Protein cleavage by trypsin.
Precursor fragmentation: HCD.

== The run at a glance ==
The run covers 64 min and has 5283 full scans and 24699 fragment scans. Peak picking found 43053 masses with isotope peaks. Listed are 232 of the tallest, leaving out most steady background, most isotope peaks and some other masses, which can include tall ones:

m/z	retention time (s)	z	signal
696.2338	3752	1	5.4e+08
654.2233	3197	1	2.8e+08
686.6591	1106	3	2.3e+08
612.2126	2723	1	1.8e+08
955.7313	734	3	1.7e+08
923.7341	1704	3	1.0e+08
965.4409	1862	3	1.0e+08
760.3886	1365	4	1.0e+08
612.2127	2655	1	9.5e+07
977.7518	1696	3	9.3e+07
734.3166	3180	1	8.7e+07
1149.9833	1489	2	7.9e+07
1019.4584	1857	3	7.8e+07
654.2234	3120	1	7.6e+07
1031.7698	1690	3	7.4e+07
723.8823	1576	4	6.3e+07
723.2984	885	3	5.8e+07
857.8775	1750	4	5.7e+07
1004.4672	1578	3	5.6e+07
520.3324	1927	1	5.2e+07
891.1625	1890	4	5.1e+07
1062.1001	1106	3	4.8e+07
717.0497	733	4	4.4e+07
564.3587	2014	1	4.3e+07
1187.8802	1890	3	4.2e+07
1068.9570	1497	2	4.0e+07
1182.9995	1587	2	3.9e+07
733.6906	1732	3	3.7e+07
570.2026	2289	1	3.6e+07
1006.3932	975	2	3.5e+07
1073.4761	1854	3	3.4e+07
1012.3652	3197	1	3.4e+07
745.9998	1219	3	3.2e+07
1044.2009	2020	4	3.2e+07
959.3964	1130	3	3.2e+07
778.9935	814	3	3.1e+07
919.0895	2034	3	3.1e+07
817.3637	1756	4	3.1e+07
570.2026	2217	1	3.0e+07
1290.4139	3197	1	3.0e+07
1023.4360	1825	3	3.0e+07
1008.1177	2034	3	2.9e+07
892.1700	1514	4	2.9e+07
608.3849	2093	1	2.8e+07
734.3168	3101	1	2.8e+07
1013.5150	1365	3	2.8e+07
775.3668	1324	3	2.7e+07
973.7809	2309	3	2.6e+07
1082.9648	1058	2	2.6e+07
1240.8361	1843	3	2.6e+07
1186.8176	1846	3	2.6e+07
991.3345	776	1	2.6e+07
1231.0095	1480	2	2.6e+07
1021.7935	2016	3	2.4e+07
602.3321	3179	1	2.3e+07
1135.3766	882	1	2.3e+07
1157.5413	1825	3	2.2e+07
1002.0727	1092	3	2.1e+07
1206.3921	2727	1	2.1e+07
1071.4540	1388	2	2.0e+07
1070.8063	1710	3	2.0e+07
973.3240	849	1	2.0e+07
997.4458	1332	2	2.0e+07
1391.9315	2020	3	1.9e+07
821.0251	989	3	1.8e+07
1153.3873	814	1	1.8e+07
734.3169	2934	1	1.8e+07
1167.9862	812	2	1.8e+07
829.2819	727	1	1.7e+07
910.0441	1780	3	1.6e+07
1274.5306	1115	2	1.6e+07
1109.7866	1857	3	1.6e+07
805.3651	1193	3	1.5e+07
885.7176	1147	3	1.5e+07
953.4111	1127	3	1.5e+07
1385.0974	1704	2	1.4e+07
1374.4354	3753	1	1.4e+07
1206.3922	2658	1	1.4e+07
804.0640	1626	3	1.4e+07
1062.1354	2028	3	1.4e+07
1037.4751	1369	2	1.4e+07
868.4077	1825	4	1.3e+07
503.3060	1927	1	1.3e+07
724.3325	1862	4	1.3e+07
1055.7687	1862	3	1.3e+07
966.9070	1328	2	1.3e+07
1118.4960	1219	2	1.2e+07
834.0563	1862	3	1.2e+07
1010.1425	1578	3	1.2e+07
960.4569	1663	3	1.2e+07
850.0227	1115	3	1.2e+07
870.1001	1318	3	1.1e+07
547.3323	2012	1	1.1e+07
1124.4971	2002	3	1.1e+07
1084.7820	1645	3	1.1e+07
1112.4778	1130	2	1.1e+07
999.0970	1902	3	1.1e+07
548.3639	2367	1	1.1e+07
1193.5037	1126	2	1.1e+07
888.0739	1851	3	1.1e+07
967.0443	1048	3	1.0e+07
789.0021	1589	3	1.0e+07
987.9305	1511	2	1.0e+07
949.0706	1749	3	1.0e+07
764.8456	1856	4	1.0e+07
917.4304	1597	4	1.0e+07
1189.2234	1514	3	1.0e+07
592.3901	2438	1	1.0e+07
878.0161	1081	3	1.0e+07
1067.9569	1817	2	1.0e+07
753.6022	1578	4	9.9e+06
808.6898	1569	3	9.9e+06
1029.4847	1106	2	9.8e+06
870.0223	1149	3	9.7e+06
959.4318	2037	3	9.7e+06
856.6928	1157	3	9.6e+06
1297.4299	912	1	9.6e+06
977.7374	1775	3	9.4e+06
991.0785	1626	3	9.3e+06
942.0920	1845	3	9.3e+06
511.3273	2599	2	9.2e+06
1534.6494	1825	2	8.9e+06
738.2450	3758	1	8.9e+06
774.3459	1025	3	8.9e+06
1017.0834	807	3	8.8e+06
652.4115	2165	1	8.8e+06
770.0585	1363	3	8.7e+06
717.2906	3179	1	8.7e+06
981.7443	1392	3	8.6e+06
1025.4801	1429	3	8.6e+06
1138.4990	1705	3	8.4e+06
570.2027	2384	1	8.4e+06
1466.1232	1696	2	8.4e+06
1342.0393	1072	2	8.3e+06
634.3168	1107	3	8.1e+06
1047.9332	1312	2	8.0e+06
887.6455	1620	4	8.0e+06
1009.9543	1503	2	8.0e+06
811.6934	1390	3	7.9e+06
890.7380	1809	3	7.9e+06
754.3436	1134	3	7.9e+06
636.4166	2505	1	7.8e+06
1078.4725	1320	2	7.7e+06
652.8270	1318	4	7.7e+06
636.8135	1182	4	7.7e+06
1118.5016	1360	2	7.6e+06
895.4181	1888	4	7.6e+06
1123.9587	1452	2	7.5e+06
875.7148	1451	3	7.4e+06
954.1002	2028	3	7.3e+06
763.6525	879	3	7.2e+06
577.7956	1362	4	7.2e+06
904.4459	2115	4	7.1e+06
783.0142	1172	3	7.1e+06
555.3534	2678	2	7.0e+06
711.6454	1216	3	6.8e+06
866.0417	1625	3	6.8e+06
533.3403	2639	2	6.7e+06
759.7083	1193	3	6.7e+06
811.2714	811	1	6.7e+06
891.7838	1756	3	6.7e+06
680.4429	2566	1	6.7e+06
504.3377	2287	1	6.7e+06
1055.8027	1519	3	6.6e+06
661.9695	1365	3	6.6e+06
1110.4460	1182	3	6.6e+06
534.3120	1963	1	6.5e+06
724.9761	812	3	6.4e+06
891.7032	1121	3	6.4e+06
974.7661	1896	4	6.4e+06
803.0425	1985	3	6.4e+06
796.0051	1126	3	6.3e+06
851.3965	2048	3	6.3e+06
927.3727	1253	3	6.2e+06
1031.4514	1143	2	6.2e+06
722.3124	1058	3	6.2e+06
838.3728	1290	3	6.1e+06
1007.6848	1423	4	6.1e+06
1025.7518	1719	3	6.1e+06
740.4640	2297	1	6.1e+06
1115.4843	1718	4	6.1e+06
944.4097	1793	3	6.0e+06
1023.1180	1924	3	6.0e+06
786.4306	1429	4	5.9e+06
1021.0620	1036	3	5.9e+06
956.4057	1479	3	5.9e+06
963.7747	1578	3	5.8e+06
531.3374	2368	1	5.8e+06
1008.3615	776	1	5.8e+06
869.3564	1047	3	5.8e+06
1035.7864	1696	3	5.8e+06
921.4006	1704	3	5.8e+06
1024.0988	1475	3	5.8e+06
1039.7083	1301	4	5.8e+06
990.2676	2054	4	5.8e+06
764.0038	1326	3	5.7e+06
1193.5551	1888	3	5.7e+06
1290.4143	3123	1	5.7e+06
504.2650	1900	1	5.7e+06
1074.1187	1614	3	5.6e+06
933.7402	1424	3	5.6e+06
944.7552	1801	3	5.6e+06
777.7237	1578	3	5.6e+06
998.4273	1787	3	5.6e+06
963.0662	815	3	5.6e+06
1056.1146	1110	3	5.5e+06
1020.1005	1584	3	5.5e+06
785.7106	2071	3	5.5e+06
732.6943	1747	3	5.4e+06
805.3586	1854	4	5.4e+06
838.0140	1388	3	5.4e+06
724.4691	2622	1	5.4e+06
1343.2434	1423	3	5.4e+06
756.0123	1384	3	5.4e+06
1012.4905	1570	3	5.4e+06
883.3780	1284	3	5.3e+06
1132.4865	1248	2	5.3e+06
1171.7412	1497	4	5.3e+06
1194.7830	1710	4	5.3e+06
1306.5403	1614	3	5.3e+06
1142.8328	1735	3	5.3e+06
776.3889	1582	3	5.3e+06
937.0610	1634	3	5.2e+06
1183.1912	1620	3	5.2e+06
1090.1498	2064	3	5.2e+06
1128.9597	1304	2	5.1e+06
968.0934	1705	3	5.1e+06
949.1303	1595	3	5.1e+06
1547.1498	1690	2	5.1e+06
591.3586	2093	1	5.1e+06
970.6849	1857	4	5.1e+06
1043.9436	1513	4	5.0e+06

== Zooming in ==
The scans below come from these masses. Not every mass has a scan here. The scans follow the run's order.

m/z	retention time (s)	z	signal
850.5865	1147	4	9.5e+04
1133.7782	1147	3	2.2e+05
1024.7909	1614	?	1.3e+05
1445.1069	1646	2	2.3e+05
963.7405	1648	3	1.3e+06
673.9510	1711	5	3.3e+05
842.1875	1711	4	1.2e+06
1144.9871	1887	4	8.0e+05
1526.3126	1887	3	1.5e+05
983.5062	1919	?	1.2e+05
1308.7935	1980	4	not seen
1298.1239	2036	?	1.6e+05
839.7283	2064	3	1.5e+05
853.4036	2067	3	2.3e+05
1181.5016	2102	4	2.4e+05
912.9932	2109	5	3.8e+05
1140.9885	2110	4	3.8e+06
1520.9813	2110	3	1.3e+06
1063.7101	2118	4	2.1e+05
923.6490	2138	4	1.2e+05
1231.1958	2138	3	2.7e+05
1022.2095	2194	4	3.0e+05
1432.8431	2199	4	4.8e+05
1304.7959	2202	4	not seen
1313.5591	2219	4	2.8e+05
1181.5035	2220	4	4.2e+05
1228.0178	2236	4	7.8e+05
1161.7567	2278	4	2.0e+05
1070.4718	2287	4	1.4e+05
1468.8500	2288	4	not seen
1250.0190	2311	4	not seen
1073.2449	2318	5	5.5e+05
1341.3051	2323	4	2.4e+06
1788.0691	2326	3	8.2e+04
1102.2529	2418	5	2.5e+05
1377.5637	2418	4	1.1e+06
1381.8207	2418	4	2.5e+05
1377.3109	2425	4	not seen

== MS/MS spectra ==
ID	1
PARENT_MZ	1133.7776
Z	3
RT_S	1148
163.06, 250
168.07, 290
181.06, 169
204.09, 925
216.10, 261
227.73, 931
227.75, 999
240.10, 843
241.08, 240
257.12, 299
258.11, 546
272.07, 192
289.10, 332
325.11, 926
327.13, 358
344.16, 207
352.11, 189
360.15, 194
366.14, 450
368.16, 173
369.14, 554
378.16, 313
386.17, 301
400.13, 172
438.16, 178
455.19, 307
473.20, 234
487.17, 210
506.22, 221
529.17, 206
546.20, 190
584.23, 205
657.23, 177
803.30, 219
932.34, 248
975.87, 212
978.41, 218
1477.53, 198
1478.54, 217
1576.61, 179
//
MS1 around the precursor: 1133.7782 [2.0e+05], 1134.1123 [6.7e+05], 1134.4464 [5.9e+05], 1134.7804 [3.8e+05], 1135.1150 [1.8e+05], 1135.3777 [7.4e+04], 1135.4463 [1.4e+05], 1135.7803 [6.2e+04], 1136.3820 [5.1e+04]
Interpretation: EQEC(cam)QQEC(cam)QQESQQESQQESQQEQQGSS - 90%
Fragment assignments: y4 at 378.16; y5 at 506.22; y9 at 978.41; b2 at 258.11; b6 at 803.30; b7 at 932.34; b11 at 1477.53; y4-H2O at 360.15; b2-H2O at 240.10; b2-NH3 at 241.08; b3-H2O at 369.14; b4-H2O at 529.17; b5-H2O at 657.23; internal SQQ at 344.16; internal QQE-H2O at 368.16; internal QQE at 386.17; internal QQES at 473.20; internal QEC(cam)Q at 546.20; b11 isotope at 1478.54

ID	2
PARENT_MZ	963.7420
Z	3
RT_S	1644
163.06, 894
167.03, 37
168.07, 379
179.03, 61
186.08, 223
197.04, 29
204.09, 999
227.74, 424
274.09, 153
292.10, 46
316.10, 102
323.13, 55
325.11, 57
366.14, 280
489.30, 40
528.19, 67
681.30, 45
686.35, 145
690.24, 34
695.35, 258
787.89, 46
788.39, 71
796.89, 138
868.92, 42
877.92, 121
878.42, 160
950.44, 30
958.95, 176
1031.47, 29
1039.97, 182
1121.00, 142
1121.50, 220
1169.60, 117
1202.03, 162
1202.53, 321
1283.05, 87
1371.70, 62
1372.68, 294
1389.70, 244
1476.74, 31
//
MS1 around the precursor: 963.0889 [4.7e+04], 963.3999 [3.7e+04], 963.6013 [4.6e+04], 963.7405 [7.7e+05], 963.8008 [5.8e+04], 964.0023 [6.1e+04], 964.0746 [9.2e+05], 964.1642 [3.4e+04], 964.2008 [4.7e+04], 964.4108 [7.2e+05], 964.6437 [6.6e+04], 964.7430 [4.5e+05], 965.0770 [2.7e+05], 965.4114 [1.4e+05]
Interpretation: unknown

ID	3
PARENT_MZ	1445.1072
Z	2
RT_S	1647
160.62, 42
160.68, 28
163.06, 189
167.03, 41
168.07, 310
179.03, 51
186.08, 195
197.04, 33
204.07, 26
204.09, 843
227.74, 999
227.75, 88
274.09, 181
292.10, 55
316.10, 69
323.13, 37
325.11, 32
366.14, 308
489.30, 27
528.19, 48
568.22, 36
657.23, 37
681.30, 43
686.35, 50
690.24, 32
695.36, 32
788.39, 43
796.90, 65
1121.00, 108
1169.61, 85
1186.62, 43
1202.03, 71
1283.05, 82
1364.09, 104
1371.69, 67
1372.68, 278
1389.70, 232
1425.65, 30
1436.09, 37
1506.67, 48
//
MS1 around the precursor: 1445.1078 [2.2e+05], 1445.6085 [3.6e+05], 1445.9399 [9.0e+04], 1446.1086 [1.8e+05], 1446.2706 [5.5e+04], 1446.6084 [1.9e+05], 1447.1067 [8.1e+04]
Interpretation: not identified

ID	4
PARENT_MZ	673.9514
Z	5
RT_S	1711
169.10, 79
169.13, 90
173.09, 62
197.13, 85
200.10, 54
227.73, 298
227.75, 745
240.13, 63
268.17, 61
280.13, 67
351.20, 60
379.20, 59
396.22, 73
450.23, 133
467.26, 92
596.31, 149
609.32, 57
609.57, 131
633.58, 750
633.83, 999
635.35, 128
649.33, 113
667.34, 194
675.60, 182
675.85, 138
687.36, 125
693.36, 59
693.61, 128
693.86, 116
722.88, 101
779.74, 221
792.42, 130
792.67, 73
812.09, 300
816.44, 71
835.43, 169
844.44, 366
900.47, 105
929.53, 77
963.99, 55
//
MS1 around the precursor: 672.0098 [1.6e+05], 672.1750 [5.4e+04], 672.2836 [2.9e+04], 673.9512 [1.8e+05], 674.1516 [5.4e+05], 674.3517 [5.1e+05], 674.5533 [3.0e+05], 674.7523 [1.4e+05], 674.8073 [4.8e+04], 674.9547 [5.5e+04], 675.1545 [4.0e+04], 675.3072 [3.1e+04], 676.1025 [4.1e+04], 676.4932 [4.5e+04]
Interpretation: EAPVAQAPAPPPGQKPAGDAAAGSGSGVLGRPVMEK - 90%
Fragment assignments: y7 at 816.44; y8 at 929.53; y14 2+ at 687.36; y15 2+ at 722.88; y21 2+ at 963.99; y25 3+ at 779.74; y26 3+ at 812.09; y27 3+ at 844.44; y29 3+ at 900.47; b6 at 596.31; b7 at 667.34; b9 at 835.43; b3-H2O at 280.13; b4-H2O at 379.20; b5-H2O at 450.23; b7-H2O at 649.33; a2 at 173.09; internal AAG at 200.10; internal APA at 240.13; internal APV at 268.17; internal PVAQ at 396.22; internal PVAQA at 467.26

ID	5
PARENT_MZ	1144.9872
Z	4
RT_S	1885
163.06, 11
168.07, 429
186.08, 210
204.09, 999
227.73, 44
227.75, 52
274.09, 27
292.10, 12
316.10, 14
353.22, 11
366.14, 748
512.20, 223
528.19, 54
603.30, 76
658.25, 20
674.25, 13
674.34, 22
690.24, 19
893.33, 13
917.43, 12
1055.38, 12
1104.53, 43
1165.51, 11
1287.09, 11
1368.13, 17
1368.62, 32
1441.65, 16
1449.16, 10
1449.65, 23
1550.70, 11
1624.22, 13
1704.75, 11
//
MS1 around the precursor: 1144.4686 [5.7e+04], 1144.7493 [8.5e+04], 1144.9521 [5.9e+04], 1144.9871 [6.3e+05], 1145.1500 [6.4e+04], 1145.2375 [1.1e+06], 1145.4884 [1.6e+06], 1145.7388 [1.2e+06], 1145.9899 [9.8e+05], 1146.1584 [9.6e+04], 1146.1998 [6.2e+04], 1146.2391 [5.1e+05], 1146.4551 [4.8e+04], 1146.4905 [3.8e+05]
Interpretation: AVISLLNETM(ox)NEAPEETK, glycosylated (about 2571 Da of glycan, composition uncertain), taking the precursor as the M+1 isotope peak - 90%
Fragment assignments: y5 at 603.30; y6 at 674.34; y8 at 917.43; y10 at 1165.51; y15-NH3 at 1704.75; b4-H2O at 353.22; ox HexNAc-2H2O at 168.07; ox HexNAc-H2O at 186.08; ox HexNAc at 204.09; ox NeuAc-H2O at 274.09; ox NeuAc at 292.10; ox HexHexNAc at 366.14; ox HexHexNAcFuc at 512.20; ox Hex2HexNAc at 528.19; Y1 2+ at 1104.53; Y3 2+ at 1287.09; Y4 2+ at 1368.13; Y5 2+ at 1449.16; Y5 2+ isotope at 1449.65

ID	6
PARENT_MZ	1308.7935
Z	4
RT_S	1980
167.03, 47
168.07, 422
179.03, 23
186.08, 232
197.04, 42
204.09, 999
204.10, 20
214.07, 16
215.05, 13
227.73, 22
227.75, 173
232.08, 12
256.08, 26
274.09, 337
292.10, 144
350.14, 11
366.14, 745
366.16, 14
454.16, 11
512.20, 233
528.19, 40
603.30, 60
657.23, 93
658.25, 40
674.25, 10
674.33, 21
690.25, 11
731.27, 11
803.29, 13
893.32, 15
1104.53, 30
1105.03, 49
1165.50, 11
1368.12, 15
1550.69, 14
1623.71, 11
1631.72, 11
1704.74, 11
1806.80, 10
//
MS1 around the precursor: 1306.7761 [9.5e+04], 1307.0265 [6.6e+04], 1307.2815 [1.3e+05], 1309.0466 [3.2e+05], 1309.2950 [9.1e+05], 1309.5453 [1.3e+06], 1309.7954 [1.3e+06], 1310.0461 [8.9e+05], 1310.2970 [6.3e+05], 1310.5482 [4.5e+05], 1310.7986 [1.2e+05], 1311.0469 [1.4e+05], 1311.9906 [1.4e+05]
Interpretation: no reliable match

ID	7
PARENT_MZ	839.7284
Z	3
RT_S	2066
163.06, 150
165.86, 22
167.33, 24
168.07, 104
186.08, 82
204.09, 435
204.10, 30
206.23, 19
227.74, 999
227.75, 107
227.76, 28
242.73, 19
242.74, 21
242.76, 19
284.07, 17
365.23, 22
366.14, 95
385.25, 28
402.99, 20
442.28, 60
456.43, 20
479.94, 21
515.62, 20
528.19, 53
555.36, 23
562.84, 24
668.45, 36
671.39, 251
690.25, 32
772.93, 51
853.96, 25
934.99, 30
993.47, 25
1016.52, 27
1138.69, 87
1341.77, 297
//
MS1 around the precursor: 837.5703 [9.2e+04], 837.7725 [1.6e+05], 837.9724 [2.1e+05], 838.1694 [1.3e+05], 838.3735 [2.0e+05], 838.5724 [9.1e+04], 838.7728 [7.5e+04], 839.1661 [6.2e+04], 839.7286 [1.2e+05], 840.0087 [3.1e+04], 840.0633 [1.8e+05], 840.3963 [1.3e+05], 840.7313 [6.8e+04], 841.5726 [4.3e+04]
Interpretation: AN(HexNAc2Hex6)ATLLLGPLR - 90%
Fragment assignments: y3 at 385.25; y4 at 442.28; y5 at 555.36; y6 at 668.45; ox HexNAc-2H2O at 168.07; ox HexNAc-H2O at 186.08; ox HexNAc at 204.09; ox HexHexNAc at 366.14; Y2 3+ at 515.62; ox Hex2HexNAc at 528.19; Y1 2+ at 671.39; Y2 2+ at 772.93; Y3 2+ at 853.96; Y4 2+ at 934.99; Y0 at 1138.69; Y1 at 1341.77

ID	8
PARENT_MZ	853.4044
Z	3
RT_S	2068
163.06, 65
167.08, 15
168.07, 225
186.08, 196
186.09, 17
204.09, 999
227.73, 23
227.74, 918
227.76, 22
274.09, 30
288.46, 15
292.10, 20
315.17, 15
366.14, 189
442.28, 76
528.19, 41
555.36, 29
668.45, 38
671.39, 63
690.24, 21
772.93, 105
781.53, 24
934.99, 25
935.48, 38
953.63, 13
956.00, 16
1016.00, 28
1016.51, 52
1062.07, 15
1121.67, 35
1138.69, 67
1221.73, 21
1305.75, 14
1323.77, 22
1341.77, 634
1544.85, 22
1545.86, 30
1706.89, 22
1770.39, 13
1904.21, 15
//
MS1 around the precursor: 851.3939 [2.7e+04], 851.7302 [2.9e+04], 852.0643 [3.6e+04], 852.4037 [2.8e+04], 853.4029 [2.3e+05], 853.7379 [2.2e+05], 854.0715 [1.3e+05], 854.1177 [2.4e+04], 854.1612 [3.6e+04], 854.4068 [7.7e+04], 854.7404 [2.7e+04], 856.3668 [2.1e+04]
Interpretation: ANATLLLGPLR with an N-glycan of about 1420 Da, composition not settled - 90%
Fragment assignments: y4 at 442.28; y5 at 555.36; y6 at 668.45; y7 at 781.53; b2 at 186.09; ox HexNAc-2H2O at 168.07; ox HexNAc-H2O at 186.08; ox HexNAc at 204.09; ox HexHexNAc at 366.14; ox Hex2HexNAc at 528.19; Y1 2+ at 671.39; Y2 2+ at 772.93; Y4 2+ at 934.99; Y5 2+ at 1016.00; Y0 at 1138.69; Y1 at 1341.77; Y2 at 1544.85; Y3 at 1706.89; Y4 2+ isotope at 935.48; Y5 2+ isotope at 1016.51; Y2 isotope at 1545.86

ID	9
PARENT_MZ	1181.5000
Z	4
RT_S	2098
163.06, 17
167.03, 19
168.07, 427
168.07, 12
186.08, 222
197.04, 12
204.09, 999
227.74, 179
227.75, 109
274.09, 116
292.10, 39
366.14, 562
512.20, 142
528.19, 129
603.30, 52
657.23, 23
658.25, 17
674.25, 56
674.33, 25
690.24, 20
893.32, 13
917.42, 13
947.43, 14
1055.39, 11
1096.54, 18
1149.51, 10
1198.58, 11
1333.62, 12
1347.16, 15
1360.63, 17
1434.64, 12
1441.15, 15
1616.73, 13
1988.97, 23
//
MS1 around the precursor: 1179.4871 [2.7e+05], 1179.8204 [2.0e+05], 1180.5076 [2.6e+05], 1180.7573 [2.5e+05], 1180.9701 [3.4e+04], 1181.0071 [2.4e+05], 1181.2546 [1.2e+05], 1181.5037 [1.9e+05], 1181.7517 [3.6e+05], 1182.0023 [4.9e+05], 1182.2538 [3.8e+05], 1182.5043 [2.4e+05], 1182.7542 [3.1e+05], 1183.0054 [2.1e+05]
Interpretation: AVISLLNETMNEAPEETK carrying about 2733 Da of N-glycan of unsettled composition, taking the precursor as the M+1 isotope peak - 90%
Fragment assignments: y5 at 603.30; y6 at 674.33; y8 at 917.42; y10 at 1149.51; ox HexNAc-2H2O at 168.07; ox HexNAc-H2O at 186.08; ox HexNAc at 204.09; ox NeuAc-H2O at 274.09; ox NeuAc at 292.10; ox HexHexNAc at 366.14; ox HexHexNAcFuc at 512.20; ox Hex2HexNAc at 528.19; ox HexHexNAcNeuAc at 657.23; Y1 2+ at 1096.54; Y5 2+ at 1441.15; Y0 at 1988.97

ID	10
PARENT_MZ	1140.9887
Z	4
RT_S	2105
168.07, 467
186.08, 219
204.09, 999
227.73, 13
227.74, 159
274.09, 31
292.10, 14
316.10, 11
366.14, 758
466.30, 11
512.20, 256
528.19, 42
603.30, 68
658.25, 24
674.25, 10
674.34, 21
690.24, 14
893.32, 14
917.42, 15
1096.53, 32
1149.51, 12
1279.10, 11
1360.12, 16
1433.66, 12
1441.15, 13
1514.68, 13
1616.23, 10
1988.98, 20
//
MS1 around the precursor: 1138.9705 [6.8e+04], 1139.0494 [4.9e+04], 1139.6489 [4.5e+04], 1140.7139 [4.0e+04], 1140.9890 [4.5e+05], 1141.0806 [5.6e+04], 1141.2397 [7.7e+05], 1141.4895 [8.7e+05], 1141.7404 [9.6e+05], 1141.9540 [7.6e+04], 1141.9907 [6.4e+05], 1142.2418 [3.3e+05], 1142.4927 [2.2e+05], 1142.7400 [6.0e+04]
Interpretation: AVISLLNETMNEAPEETK with an N-glycan of about 2571 Da, composition not settled, taking the precursor as the M+1 isotope peak - 90%
Fragment assignments: y5 at 603.30; y6 at 674.34; y8 at 917.42; y10 at 1149.51; b5-H2O at 466.30; ox HexNAc-2H2O at 168.07; ox HexNAc-H2O at 186.08; ox HexNAc at 204.09; ox NeuAc-H2O at 274.09; ox NeuAc at 292.10; ox HexHexNAc at 366.14; ox HexHexNAcFuc at 512.20; ox Hex2HexNAc at 528.19; Y1 2+ at 1096.53; Y3 2+ at 1279.10; Y4 2+ at 1360.12; Y5 2+ at 1441.15; Y0 at 1988.98

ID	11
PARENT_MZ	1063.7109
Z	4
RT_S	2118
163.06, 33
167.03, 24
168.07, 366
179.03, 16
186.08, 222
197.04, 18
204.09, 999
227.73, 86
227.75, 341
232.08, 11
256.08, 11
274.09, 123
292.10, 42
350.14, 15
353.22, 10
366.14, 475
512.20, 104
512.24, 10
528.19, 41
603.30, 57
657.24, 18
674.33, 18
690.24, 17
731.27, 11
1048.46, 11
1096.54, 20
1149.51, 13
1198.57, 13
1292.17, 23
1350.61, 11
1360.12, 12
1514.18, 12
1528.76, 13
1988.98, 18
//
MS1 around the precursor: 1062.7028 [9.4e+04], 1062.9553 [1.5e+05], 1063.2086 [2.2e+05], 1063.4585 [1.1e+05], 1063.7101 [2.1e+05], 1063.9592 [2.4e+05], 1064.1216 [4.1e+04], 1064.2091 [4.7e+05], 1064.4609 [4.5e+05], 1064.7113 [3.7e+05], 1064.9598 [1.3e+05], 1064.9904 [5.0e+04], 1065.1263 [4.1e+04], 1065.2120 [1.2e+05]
Interpretation: AVISLLN(HexNAc5Hex5Fuc1NeuAc1)ETMNEAPEETK - 90%
Fragment assignments: y5 at 603.30; y6 at 674.33; y9 at 1048.46; y10 at 1149.51; b4-H2O at 353.22; ox HexNAc-2H2O at 168.07; ox HexNAc-H2O at 186.08; ox HexNAc at 204.09; ox NeuAc-H2O at 274.09; ox NeuAc at 292.10; ox HexHexNAc at 366.14; ox HexHexNAcFuc at 512.20; ox Hex2HexNAc at 528.19; ox HexHexNAcNeuAc at 657.24; Y1 2+ at 1096.54; Y4 2+ at 1360.12; Y0 at 1988.98

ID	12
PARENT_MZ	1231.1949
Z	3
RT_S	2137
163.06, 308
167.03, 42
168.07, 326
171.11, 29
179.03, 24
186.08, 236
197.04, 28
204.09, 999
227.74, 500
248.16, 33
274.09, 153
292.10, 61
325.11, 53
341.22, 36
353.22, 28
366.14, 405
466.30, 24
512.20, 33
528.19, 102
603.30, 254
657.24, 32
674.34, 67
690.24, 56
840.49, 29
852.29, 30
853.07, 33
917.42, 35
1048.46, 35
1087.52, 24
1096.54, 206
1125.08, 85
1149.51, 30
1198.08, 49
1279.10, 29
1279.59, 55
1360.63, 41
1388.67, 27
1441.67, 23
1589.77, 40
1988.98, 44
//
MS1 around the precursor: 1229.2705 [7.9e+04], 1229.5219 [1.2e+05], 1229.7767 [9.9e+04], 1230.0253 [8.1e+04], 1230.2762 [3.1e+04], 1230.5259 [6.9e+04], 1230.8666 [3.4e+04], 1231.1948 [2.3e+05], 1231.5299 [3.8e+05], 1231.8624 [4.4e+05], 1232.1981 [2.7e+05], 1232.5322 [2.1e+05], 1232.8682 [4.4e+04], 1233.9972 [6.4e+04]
Interpretation: AVISLLNETMNEAPEETK, glycosylated (about 1703 Da of glycan, composition uncertain) - 90%
Fragment assignments: y2 at 248.16; y5 at 603.30; y6 at 674.34; y8 at 917.42; y9 at 1048.46; y10 at 1149.51; b2 at 171.11; b8 at 840.49; b4-H2O at 353.22; b5-H2O at 466.30; ox HexNAc-2H2O at 168.07; ox HexNAc-H2O at 186.08; ox HexNAc at 204.09; ox HexHexNAc at 366.14; ox Hex2HexNAc at 528.19; Y3 3+ at 853.07; Y1 2+ at 1096.54; Y2 2+ at 1198.08; Y3 2+ at 1279.10; Y0 at 1988.98; internal LLN at 341.22

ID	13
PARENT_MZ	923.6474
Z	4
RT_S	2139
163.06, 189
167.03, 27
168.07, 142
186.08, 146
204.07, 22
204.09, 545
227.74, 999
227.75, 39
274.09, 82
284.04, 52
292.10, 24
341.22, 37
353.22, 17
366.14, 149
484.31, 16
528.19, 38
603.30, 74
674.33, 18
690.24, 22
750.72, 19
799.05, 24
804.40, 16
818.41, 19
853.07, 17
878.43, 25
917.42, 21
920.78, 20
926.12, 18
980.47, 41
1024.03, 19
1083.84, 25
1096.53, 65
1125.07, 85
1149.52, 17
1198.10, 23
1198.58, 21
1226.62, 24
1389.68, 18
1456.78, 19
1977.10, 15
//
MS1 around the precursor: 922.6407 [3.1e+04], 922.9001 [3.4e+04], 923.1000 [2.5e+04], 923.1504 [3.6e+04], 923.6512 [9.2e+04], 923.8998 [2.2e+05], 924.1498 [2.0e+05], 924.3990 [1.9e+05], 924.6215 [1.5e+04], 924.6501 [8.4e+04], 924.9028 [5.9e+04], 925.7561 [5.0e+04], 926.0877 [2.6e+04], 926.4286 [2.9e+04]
Interpretation: AVISLLNETMNEAPEETK plus an N-glycan near 1703 Da; its composition is open - 90%
Fragment assignments: y5 at 603.30; y6 at 674.33; y8 at 917.42; y10 at 1149.52; b5 at 484.31; b4-H2O at 353.22; ox HexNAc-2H2O at 168.07; ox HexNAc-H2O at 186.08; ox HexNAc at 204.09; ox HexHexNAc at 366.14; ox Hex2HexNAc at 528.19; Y2 3+ at 799.05; Y3 3+ at 853.07; Y1 2+ at 1096.53; internal LLN at 341.22

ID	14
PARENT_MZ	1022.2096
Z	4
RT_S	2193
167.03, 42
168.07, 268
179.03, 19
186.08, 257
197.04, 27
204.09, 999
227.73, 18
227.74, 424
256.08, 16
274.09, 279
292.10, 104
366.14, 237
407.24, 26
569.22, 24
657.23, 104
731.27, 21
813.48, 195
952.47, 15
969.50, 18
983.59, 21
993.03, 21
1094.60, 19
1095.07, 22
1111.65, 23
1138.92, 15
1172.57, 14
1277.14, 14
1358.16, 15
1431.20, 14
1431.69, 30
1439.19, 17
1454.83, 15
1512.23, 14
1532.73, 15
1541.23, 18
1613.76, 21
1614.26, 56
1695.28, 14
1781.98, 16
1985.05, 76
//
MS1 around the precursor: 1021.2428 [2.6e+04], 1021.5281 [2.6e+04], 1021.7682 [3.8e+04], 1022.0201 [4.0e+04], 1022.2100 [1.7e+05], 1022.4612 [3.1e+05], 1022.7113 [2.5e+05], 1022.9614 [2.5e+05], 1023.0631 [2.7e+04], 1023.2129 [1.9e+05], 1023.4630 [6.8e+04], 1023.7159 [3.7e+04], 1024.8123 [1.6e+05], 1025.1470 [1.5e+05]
Interpretation: NNVTEIQGIPGAASGLIK with an N-glycan of about 2304 Da, composition not settled - 90%
Fragment assignments: y9 at 813.48; y9 2+ at 407.24; y11 at 983.59; y12 at 1111.65; y15 at 1454.83; b9 at 969.50; b9-NH3 at 952.47; ox HexNAc-2H2O at 168.07; ox HexNAc-H2O at 186.08; ox HexNAc at 204.09; ox NeuAc-H2O at 274.09; ox NeuAc at 292.10; ox HexHexNAc at 366.14; ox HexHexNAcNeuAc at 657.23; Y1 2+ at 993.03; Y0 at 1781.98; Y1 at 1985.05

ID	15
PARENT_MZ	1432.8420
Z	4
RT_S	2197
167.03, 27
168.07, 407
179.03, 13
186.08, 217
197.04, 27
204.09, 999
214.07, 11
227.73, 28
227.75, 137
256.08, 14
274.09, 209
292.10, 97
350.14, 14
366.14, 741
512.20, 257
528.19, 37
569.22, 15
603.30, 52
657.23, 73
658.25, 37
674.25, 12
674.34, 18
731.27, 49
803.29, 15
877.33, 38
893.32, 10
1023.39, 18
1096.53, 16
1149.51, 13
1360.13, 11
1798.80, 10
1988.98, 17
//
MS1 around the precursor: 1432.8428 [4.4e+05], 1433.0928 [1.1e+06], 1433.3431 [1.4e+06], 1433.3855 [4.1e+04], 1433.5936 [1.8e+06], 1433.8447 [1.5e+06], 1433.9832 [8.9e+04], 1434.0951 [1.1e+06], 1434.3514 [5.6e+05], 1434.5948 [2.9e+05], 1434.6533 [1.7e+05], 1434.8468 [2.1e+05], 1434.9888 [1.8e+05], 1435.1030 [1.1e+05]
Interpretation: unassigned

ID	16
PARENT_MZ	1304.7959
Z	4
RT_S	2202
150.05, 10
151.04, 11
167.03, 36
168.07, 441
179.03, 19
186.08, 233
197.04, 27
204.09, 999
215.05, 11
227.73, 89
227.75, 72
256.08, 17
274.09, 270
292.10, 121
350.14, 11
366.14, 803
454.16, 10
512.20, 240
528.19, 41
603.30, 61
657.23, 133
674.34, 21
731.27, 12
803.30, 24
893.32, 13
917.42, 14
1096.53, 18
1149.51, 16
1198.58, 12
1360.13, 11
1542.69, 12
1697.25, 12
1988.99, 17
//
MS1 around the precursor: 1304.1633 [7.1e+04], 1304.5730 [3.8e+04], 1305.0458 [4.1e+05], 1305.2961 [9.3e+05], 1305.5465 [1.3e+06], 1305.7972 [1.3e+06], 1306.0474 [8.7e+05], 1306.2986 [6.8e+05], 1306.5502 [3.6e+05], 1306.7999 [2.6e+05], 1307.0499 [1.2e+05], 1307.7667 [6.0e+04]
Interpretation: AVISLLNETMNEAPEETK plus an N-glycan near 3227 Da; its composition is open - 90%
Fragment assignments: y5 at 603.30; y6 at 674.34; y8 at 917.42; y10 at 1149.51; ox HexNAc-2H2O at 168.07; ox HexNAc-H2O at 186.08; ox HexNAc at 204.09; ox NeuAc-H2O at 274.09; ox NeuAc at 292.10; ox HexHexNAc at 366.14; ox HexHexNAcFuc at 512.20; ox Hex2HexNAc at 528.19; ox HexHexNAcNeuAc at 657.23; Y1 2+ at 1096.53; Y4 2+ at 1360.13; Y0 at 1988.99

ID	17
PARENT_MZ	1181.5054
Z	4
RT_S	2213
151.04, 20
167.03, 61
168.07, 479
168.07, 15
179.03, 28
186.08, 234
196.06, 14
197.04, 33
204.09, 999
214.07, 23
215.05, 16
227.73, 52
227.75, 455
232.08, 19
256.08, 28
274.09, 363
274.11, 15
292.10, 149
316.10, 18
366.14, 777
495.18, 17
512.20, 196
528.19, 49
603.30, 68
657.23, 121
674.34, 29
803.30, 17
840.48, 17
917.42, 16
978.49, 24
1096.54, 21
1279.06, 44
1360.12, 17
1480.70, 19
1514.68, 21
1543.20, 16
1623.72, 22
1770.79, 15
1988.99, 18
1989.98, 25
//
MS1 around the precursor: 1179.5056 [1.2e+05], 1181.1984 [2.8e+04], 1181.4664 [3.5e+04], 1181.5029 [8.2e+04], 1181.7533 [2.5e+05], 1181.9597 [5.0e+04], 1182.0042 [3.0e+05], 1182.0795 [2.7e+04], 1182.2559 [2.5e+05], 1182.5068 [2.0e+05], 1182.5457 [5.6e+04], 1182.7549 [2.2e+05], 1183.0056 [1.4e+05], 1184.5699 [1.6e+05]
Interpretation: AVISLLNETMNEAPEETK, glycosylated (about 2733 Da of glycan, composition uncertain), taking the precursor as the M+1 isotope peak - 90%
Fragment assignments: y5 at 603.30; y6 at 674.34; y8 at 917.42; b8 at 840.48; ox HexNAc-2H2O at 168.07; ox HexNAc-H2O at 186.08; ox HexNAc at 204.09; ox NeuAc-H2O at 274.09; ox NeuAc at 292.10; ox HexHexNAc at 366.14; ox HexHexNAcFuc at 512.20; ox Hex2HexNAc at 528.19; ox HexHexNAcNeuAc at 657.23; Y1 2+ at 1096.54; Y4 2+ at 1360.12; Y0 at 1988.99; Y0 isotope at 1989.98

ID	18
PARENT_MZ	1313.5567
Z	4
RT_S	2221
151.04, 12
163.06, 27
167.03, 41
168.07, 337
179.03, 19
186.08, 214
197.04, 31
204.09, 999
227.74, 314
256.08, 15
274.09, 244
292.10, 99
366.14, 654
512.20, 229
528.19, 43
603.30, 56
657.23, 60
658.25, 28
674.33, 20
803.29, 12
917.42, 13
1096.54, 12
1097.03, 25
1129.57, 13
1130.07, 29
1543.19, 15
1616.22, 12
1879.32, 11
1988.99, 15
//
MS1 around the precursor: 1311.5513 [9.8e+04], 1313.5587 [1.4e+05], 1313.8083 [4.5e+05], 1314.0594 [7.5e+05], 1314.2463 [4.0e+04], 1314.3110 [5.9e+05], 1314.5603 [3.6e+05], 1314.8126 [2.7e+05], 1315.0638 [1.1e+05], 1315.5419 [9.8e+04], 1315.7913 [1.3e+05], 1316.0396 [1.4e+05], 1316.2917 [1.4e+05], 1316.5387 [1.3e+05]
Interpretation: unidentified

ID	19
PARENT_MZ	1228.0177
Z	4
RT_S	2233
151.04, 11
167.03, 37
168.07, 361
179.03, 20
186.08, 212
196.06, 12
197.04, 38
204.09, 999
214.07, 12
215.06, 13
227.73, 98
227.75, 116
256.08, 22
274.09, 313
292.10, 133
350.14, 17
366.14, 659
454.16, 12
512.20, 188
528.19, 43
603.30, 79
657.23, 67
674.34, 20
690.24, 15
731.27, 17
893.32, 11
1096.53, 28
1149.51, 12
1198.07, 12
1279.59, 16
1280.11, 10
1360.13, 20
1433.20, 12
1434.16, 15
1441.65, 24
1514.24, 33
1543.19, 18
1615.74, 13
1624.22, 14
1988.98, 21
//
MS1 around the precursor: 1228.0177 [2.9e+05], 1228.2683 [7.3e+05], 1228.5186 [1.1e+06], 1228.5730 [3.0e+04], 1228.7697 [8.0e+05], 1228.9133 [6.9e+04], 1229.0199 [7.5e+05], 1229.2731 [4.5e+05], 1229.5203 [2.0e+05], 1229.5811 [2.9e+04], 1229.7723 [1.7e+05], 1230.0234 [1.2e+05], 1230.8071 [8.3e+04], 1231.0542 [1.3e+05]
Interpretation: unidentified

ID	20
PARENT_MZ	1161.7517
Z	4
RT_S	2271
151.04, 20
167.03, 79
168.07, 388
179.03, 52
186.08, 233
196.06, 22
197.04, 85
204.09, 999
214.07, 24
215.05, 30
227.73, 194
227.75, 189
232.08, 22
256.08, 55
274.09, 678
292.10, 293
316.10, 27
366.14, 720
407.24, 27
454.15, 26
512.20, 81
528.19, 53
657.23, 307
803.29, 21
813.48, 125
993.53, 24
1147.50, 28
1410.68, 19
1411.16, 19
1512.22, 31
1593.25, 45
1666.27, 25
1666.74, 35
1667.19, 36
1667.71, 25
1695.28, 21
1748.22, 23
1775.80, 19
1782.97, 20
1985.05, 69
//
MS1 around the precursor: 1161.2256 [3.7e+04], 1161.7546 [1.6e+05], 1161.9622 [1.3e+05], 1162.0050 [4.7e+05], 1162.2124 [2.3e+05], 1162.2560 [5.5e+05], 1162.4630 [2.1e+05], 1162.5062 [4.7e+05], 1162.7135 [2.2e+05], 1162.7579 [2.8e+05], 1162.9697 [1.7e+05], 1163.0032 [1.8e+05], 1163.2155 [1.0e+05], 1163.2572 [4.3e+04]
Interpretation: unidentified

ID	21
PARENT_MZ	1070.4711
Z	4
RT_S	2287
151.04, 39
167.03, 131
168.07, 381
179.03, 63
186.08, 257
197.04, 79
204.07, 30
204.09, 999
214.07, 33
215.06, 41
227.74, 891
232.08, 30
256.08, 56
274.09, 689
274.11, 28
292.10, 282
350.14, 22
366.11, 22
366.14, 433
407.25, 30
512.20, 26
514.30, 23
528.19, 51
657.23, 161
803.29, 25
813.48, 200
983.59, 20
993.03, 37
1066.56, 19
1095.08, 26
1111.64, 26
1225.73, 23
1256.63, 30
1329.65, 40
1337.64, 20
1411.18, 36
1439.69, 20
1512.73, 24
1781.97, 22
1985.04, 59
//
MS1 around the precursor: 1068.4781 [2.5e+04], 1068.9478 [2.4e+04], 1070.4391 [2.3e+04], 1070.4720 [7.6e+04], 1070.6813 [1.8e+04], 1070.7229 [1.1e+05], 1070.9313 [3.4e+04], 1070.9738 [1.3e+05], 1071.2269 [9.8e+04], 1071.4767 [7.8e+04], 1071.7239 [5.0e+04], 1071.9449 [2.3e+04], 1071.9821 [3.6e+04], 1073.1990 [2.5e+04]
Interpretation: NNVTEIQGIPGAASGLIK plus an N-glycan near 2497 Da; its composition is open - 90%
Fragment assignments: y9 at 813.48; y9 2+ at 407.25; y11 at 983.59; y12 at 1111.64; b10 at 1066.56; ox HexNAc-2H2O at 168.07; ox HexNAc-H2O at 186.08; ox HexNAc at 204.09; ox HexHexNAc at 366.14; ox HexHexNAcFuc at 512.20; ox Hex2HexNAc at 528.19; Y1 2+ at 993.03; Y4 2+ at 1256.63; Y5 2+ at 1337.64; Y0 at 1781.97; Y1 at 1985.04

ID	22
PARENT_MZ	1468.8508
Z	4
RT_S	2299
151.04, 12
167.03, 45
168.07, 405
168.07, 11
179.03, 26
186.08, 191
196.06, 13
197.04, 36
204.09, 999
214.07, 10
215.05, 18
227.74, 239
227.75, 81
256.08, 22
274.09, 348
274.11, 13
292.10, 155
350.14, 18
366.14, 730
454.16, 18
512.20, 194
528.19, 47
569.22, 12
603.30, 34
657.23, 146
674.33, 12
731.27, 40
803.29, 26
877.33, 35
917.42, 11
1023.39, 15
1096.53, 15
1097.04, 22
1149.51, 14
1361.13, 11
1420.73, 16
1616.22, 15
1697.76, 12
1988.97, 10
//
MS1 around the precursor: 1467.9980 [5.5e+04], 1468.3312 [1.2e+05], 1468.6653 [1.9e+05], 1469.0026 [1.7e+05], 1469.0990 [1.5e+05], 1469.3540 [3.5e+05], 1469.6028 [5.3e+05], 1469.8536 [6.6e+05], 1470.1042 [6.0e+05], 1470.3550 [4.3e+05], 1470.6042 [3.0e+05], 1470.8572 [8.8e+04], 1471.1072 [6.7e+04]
Interpretation: AVISLLNETMNEAPEETK, glycosylated (about 3883 Da of glycan, composition uncertain) - 90%
Fragment assignments: y5 at 603.30; y6 at 674.33; y8 at 917.42; y10 at 1149.51; ox HexNAc-2H2O at 168.07; ox HexNAc-H2O at 186.08; ox HexNAc at 204.09; ox NeuAc-H2O at 274.09; ox NeuAc at 292.10; ox HexHexNAc at 366.14; ox HexHexNAcFuc at 512.20; ox Hex2HexNAc at 528.19; ox HexHexNAcNeuAc at 657.23; Y1 2+ at 1096.53; Y0 at 1988.97; Y1 2+ isotope at 1097.04

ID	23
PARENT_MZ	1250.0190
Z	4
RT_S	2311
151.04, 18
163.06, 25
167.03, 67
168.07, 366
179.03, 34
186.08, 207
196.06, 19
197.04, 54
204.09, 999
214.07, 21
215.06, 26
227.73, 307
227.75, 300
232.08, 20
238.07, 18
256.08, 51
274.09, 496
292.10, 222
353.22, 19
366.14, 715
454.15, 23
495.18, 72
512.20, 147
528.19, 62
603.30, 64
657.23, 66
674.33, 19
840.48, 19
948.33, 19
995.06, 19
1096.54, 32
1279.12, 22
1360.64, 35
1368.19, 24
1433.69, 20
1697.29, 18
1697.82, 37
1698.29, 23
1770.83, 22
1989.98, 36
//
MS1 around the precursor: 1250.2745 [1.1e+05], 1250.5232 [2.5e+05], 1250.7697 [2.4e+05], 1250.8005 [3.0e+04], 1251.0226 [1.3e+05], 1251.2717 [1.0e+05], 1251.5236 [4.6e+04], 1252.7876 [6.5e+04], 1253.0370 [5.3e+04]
Interpretation: not identified

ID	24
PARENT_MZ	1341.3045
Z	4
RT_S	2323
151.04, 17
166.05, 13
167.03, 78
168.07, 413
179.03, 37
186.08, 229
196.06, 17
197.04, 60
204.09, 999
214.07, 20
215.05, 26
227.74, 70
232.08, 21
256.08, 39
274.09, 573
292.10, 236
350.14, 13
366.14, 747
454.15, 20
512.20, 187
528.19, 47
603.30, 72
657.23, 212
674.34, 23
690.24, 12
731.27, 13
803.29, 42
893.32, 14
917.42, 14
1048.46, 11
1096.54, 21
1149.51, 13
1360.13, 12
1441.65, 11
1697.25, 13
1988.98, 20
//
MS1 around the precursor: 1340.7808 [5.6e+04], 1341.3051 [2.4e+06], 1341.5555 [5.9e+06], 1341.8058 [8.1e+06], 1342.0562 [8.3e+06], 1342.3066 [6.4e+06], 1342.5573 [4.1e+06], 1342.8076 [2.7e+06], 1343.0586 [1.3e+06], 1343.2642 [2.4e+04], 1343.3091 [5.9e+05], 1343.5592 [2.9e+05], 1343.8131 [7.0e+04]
Interpretation: AVISLLN(HexNAc6Hex7Fuc1NeuAc3)ETMNEAPEETK isolated at M+1 - 90%
Fragment assignments: y5 at 603.30; y6 at 674.34; y8 at 917.42; y9 at 1048.46; y10 at 1149.51; ox HexNAc-2H2O at 168.07; ox HexNAc-H2O at 186.08; ox HexNAc at 204.09; ox NeuAc-H2O at 274.09; ox NeuAc at 292.10; ox HexHexNAc at 366.14; ox HexHexNAcFuc at 512.20; ox Hex2HexNAc at 528.19; ox HexHexNAcNeuAc at 657.23; Y1 2+ at 1096.54; Y4 2+ at 1360.13; Y0 at 1988.98

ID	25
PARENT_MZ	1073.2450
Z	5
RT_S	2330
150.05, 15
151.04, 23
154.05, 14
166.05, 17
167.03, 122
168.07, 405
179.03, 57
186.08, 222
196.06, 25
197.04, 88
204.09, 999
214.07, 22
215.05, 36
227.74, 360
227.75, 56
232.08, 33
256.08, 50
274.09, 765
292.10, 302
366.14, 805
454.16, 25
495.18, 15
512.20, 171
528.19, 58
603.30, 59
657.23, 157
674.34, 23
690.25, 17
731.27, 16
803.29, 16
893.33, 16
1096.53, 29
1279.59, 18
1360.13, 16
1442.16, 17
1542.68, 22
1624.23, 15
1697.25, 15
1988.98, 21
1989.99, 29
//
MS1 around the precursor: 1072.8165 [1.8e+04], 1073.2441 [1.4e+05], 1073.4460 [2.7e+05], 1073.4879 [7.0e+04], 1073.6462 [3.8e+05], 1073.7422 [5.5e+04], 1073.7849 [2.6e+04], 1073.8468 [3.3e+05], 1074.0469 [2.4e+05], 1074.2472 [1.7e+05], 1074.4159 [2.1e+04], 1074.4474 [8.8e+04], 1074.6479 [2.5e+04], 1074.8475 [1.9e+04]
Interpretation: unknown

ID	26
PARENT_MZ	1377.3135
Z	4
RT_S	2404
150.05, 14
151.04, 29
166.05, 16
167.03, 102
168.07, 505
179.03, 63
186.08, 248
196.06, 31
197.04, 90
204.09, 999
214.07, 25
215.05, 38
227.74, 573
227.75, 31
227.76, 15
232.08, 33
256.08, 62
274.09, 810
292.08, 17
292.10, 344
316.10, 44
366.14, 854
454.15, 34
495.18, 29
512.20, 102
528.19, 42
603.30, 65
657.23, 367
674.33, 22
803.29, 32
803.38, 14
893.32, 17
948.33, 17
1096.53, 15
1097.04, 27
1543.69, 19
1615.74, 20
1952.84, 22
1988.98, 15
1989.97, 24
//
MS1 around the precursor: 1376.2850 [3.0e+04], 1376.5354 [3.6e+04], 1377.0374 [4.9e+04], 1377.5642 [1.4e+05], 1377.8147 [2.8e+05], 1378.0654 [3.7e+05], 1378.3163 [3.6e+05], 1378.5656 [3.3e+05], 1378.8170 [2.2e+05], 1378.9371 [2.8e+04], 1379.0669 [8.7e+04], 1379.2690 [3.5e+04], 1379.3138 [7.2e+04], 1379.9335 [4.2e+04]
Interpretation: unknown

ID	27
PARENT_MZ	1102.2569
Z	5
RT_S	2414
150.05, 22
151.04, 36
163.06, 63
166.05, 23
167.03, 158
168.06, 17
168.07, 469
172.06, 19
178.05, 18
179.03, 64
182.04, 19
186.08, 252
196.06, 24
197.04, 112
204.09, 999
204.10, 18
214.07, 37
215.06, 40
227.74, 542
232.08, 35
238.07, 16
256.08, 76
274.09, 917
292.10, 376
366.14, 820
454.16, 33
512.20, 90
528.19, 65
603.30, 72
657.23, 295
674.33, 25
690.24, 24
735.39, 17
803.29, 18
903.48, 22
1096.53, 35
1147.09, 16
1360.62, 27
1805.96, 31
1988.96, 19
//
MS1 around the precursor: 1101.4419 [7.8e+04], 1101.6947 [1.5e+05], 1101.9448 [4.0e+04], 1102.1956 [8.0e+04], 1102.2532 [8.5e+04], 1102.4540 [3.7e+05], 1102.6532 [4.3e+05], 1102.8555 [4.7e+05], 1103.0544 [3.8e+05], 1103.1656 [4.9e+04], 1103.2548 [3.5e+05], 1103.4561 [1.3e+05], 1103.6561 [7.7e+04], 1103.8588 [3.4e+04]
Interpretation: no confident match

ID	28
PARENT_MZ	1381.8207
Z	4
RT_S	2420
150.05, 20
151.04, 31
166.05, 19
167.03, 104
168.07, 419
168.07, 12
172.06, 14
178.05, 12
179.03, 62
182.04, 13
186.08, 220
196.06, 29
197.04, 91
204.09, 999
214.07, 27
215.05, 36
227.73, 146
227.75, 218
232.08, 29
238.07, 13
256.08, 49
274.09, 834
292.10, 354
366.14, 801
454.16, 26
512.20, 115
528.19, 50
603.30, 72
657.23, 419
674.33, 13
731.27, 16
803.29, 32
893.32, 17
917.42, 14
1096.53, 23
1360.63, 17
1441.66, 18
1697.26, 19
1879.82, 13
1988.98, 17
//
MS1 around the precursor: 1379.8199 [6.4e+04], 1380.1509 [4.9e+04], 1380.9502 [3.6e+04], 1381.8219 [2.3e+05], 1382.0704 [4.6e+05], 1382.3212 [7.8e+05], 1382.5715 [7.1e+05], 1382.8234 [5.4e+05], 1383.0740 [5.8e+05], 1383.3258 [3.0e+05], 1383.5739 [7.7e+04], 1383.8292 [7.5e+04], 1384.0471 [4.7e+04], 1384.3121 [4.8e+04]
Interpretation: no peptide assigned

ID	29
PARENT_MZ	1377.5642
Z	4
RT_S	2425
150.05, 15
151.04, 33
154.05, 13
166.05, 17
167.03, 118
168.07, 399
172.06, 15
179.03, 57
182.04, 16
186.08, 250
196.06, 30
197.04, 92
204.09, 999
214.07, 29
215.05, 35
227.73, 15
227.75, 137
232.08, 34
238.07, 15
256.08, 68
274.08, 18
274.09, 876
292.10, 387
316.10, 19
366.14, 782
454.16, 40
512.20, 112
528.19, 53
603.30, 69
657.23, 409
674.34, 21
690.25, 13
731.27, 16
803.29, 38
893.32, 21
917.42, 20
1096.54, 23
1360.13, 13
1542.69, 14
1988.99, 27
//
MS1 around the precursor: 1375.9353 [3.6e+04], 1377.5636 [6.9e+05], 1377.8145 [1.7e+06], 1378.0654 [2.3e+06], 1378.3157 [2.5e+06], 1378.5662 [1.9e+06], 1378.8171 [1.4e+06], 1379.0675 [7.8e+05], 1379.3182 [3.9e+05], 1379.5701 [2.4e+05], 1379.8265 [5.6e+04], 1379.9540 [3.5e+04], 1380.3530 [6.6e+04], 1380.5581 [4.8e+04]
Interpretation: not identified

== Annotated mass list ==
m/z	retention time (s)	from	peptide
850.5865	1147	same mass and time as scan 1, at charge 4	EQEC(cam)QQEC(cam)QQESQQESQQESQQEQQGSS
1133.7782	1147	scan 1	EQEC(cam)QQEC(cam)QQESQQESQQESQQEQQGSS
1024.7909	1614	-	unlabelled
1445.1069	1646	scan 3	unlabelled
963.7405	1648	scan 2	unlabelled
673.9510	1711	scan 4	EAPVAQAPAPPPGQKPAGDAAAGSGSGVLGRPVMEK
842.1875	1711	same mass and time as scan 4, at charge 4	EAPVAQAPAPPPGQKPAGDAAAGSGSGVLGRPVMEK
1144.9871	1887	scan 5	AVISLLNETM(ox)NEAPEETK with an N-glycan of about 2571 Da, composition not settled, taking the precursor as the M+1 isotope peak
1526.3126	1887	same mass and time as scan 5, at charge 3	AVISLLNETM(ox)NEAPEETK plus an N-glycan near 2571 Da; its composition is open, taking the precursor as the M+1 isotope peak
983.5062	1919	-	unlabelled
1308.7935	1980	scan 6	unlabelled
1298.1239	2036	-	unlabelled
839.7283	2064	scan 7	AN(HexNAc2Hex6)ATLLLGPLR
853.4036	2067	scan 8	ANATLLLGPLR plus an N-glycan near 1420 Da; its composition is open
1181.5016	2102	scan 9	AVISLLNETMNEAPEETK with an N-glycan of about 2733 Da, composition not settled, taking the precursor as the M+1 isotope peak
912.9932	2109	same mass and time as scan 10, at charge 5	AVISLLNETMNEAPEETK plus an N-glycan near 2571 Da; its composition is open, taking the precursor as the M+1 isotope peak
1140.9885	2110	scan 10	AVISLLNETMNEAPEETK plus an N-glycan near 2571 Da; its composition is open, taking the precursor as the M+1 isotope peak
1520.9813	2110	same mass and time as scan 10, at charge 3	AVISLLNETMNEAPEETK, glycosylated (about 2571 Da of glycan, composition uncertain), taking the precursor as the M+1 isotope peak
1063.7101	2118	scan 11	AVISLLN(HexNAc5Hex5Fuc1NeuAc1)ETMNEAPEETK
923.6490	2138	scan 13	AVISLLNETMNEAPEETK carrying about 1703 Da of N-glycan of unsettled composition
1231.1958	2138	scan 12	AVISLLNETMNEAPEETK plus an N-glycan near 1703 Da; its composition is open
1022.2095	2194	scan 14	NNVTEIQGIPGAASGLIK carrying about 2304 Da of N-glycan of unsettled composition
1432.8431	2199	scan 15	unlabelled
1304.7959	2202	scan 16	AVISLLNETMNEAPEETK with an N-glycan of about 3227 Da, composition not settled
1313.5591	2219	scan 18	unlabelled
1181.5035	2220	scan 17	AVISLLNETMNEAPEETK plus an N-glycan near 2733 Da; its composition is open, taking the precursor as the M+1 isotope peak
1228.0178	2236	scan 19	unlabelled
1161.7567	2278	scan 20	unlabelled
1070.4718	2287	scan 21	NNVTEIQGIPGAASGLIK with an N-glycan of about 2497 Da, composition not settled
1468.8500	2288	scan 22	AVISLLNETMNEAPEETK plus an N-glycan near 3883 Da; its composition is open
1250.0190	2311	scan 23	unlabelled
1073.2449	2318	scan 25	unlabelled
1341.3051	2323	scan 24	AVISLLN(HexNAc6Hex7Fuc1NeuAc3)ETMNEAPEETK isolated at M+1
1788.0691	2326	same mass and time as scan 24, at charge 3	AVISLLN(HexNAc6Hex7Fuc1NeuAc3)ETMNEAPEETK isolated at M+1
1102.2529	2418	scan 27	unlabelled
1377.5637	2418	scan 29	unlabelled
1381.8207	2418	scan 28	unlabelled
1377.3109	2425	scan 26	unlabelled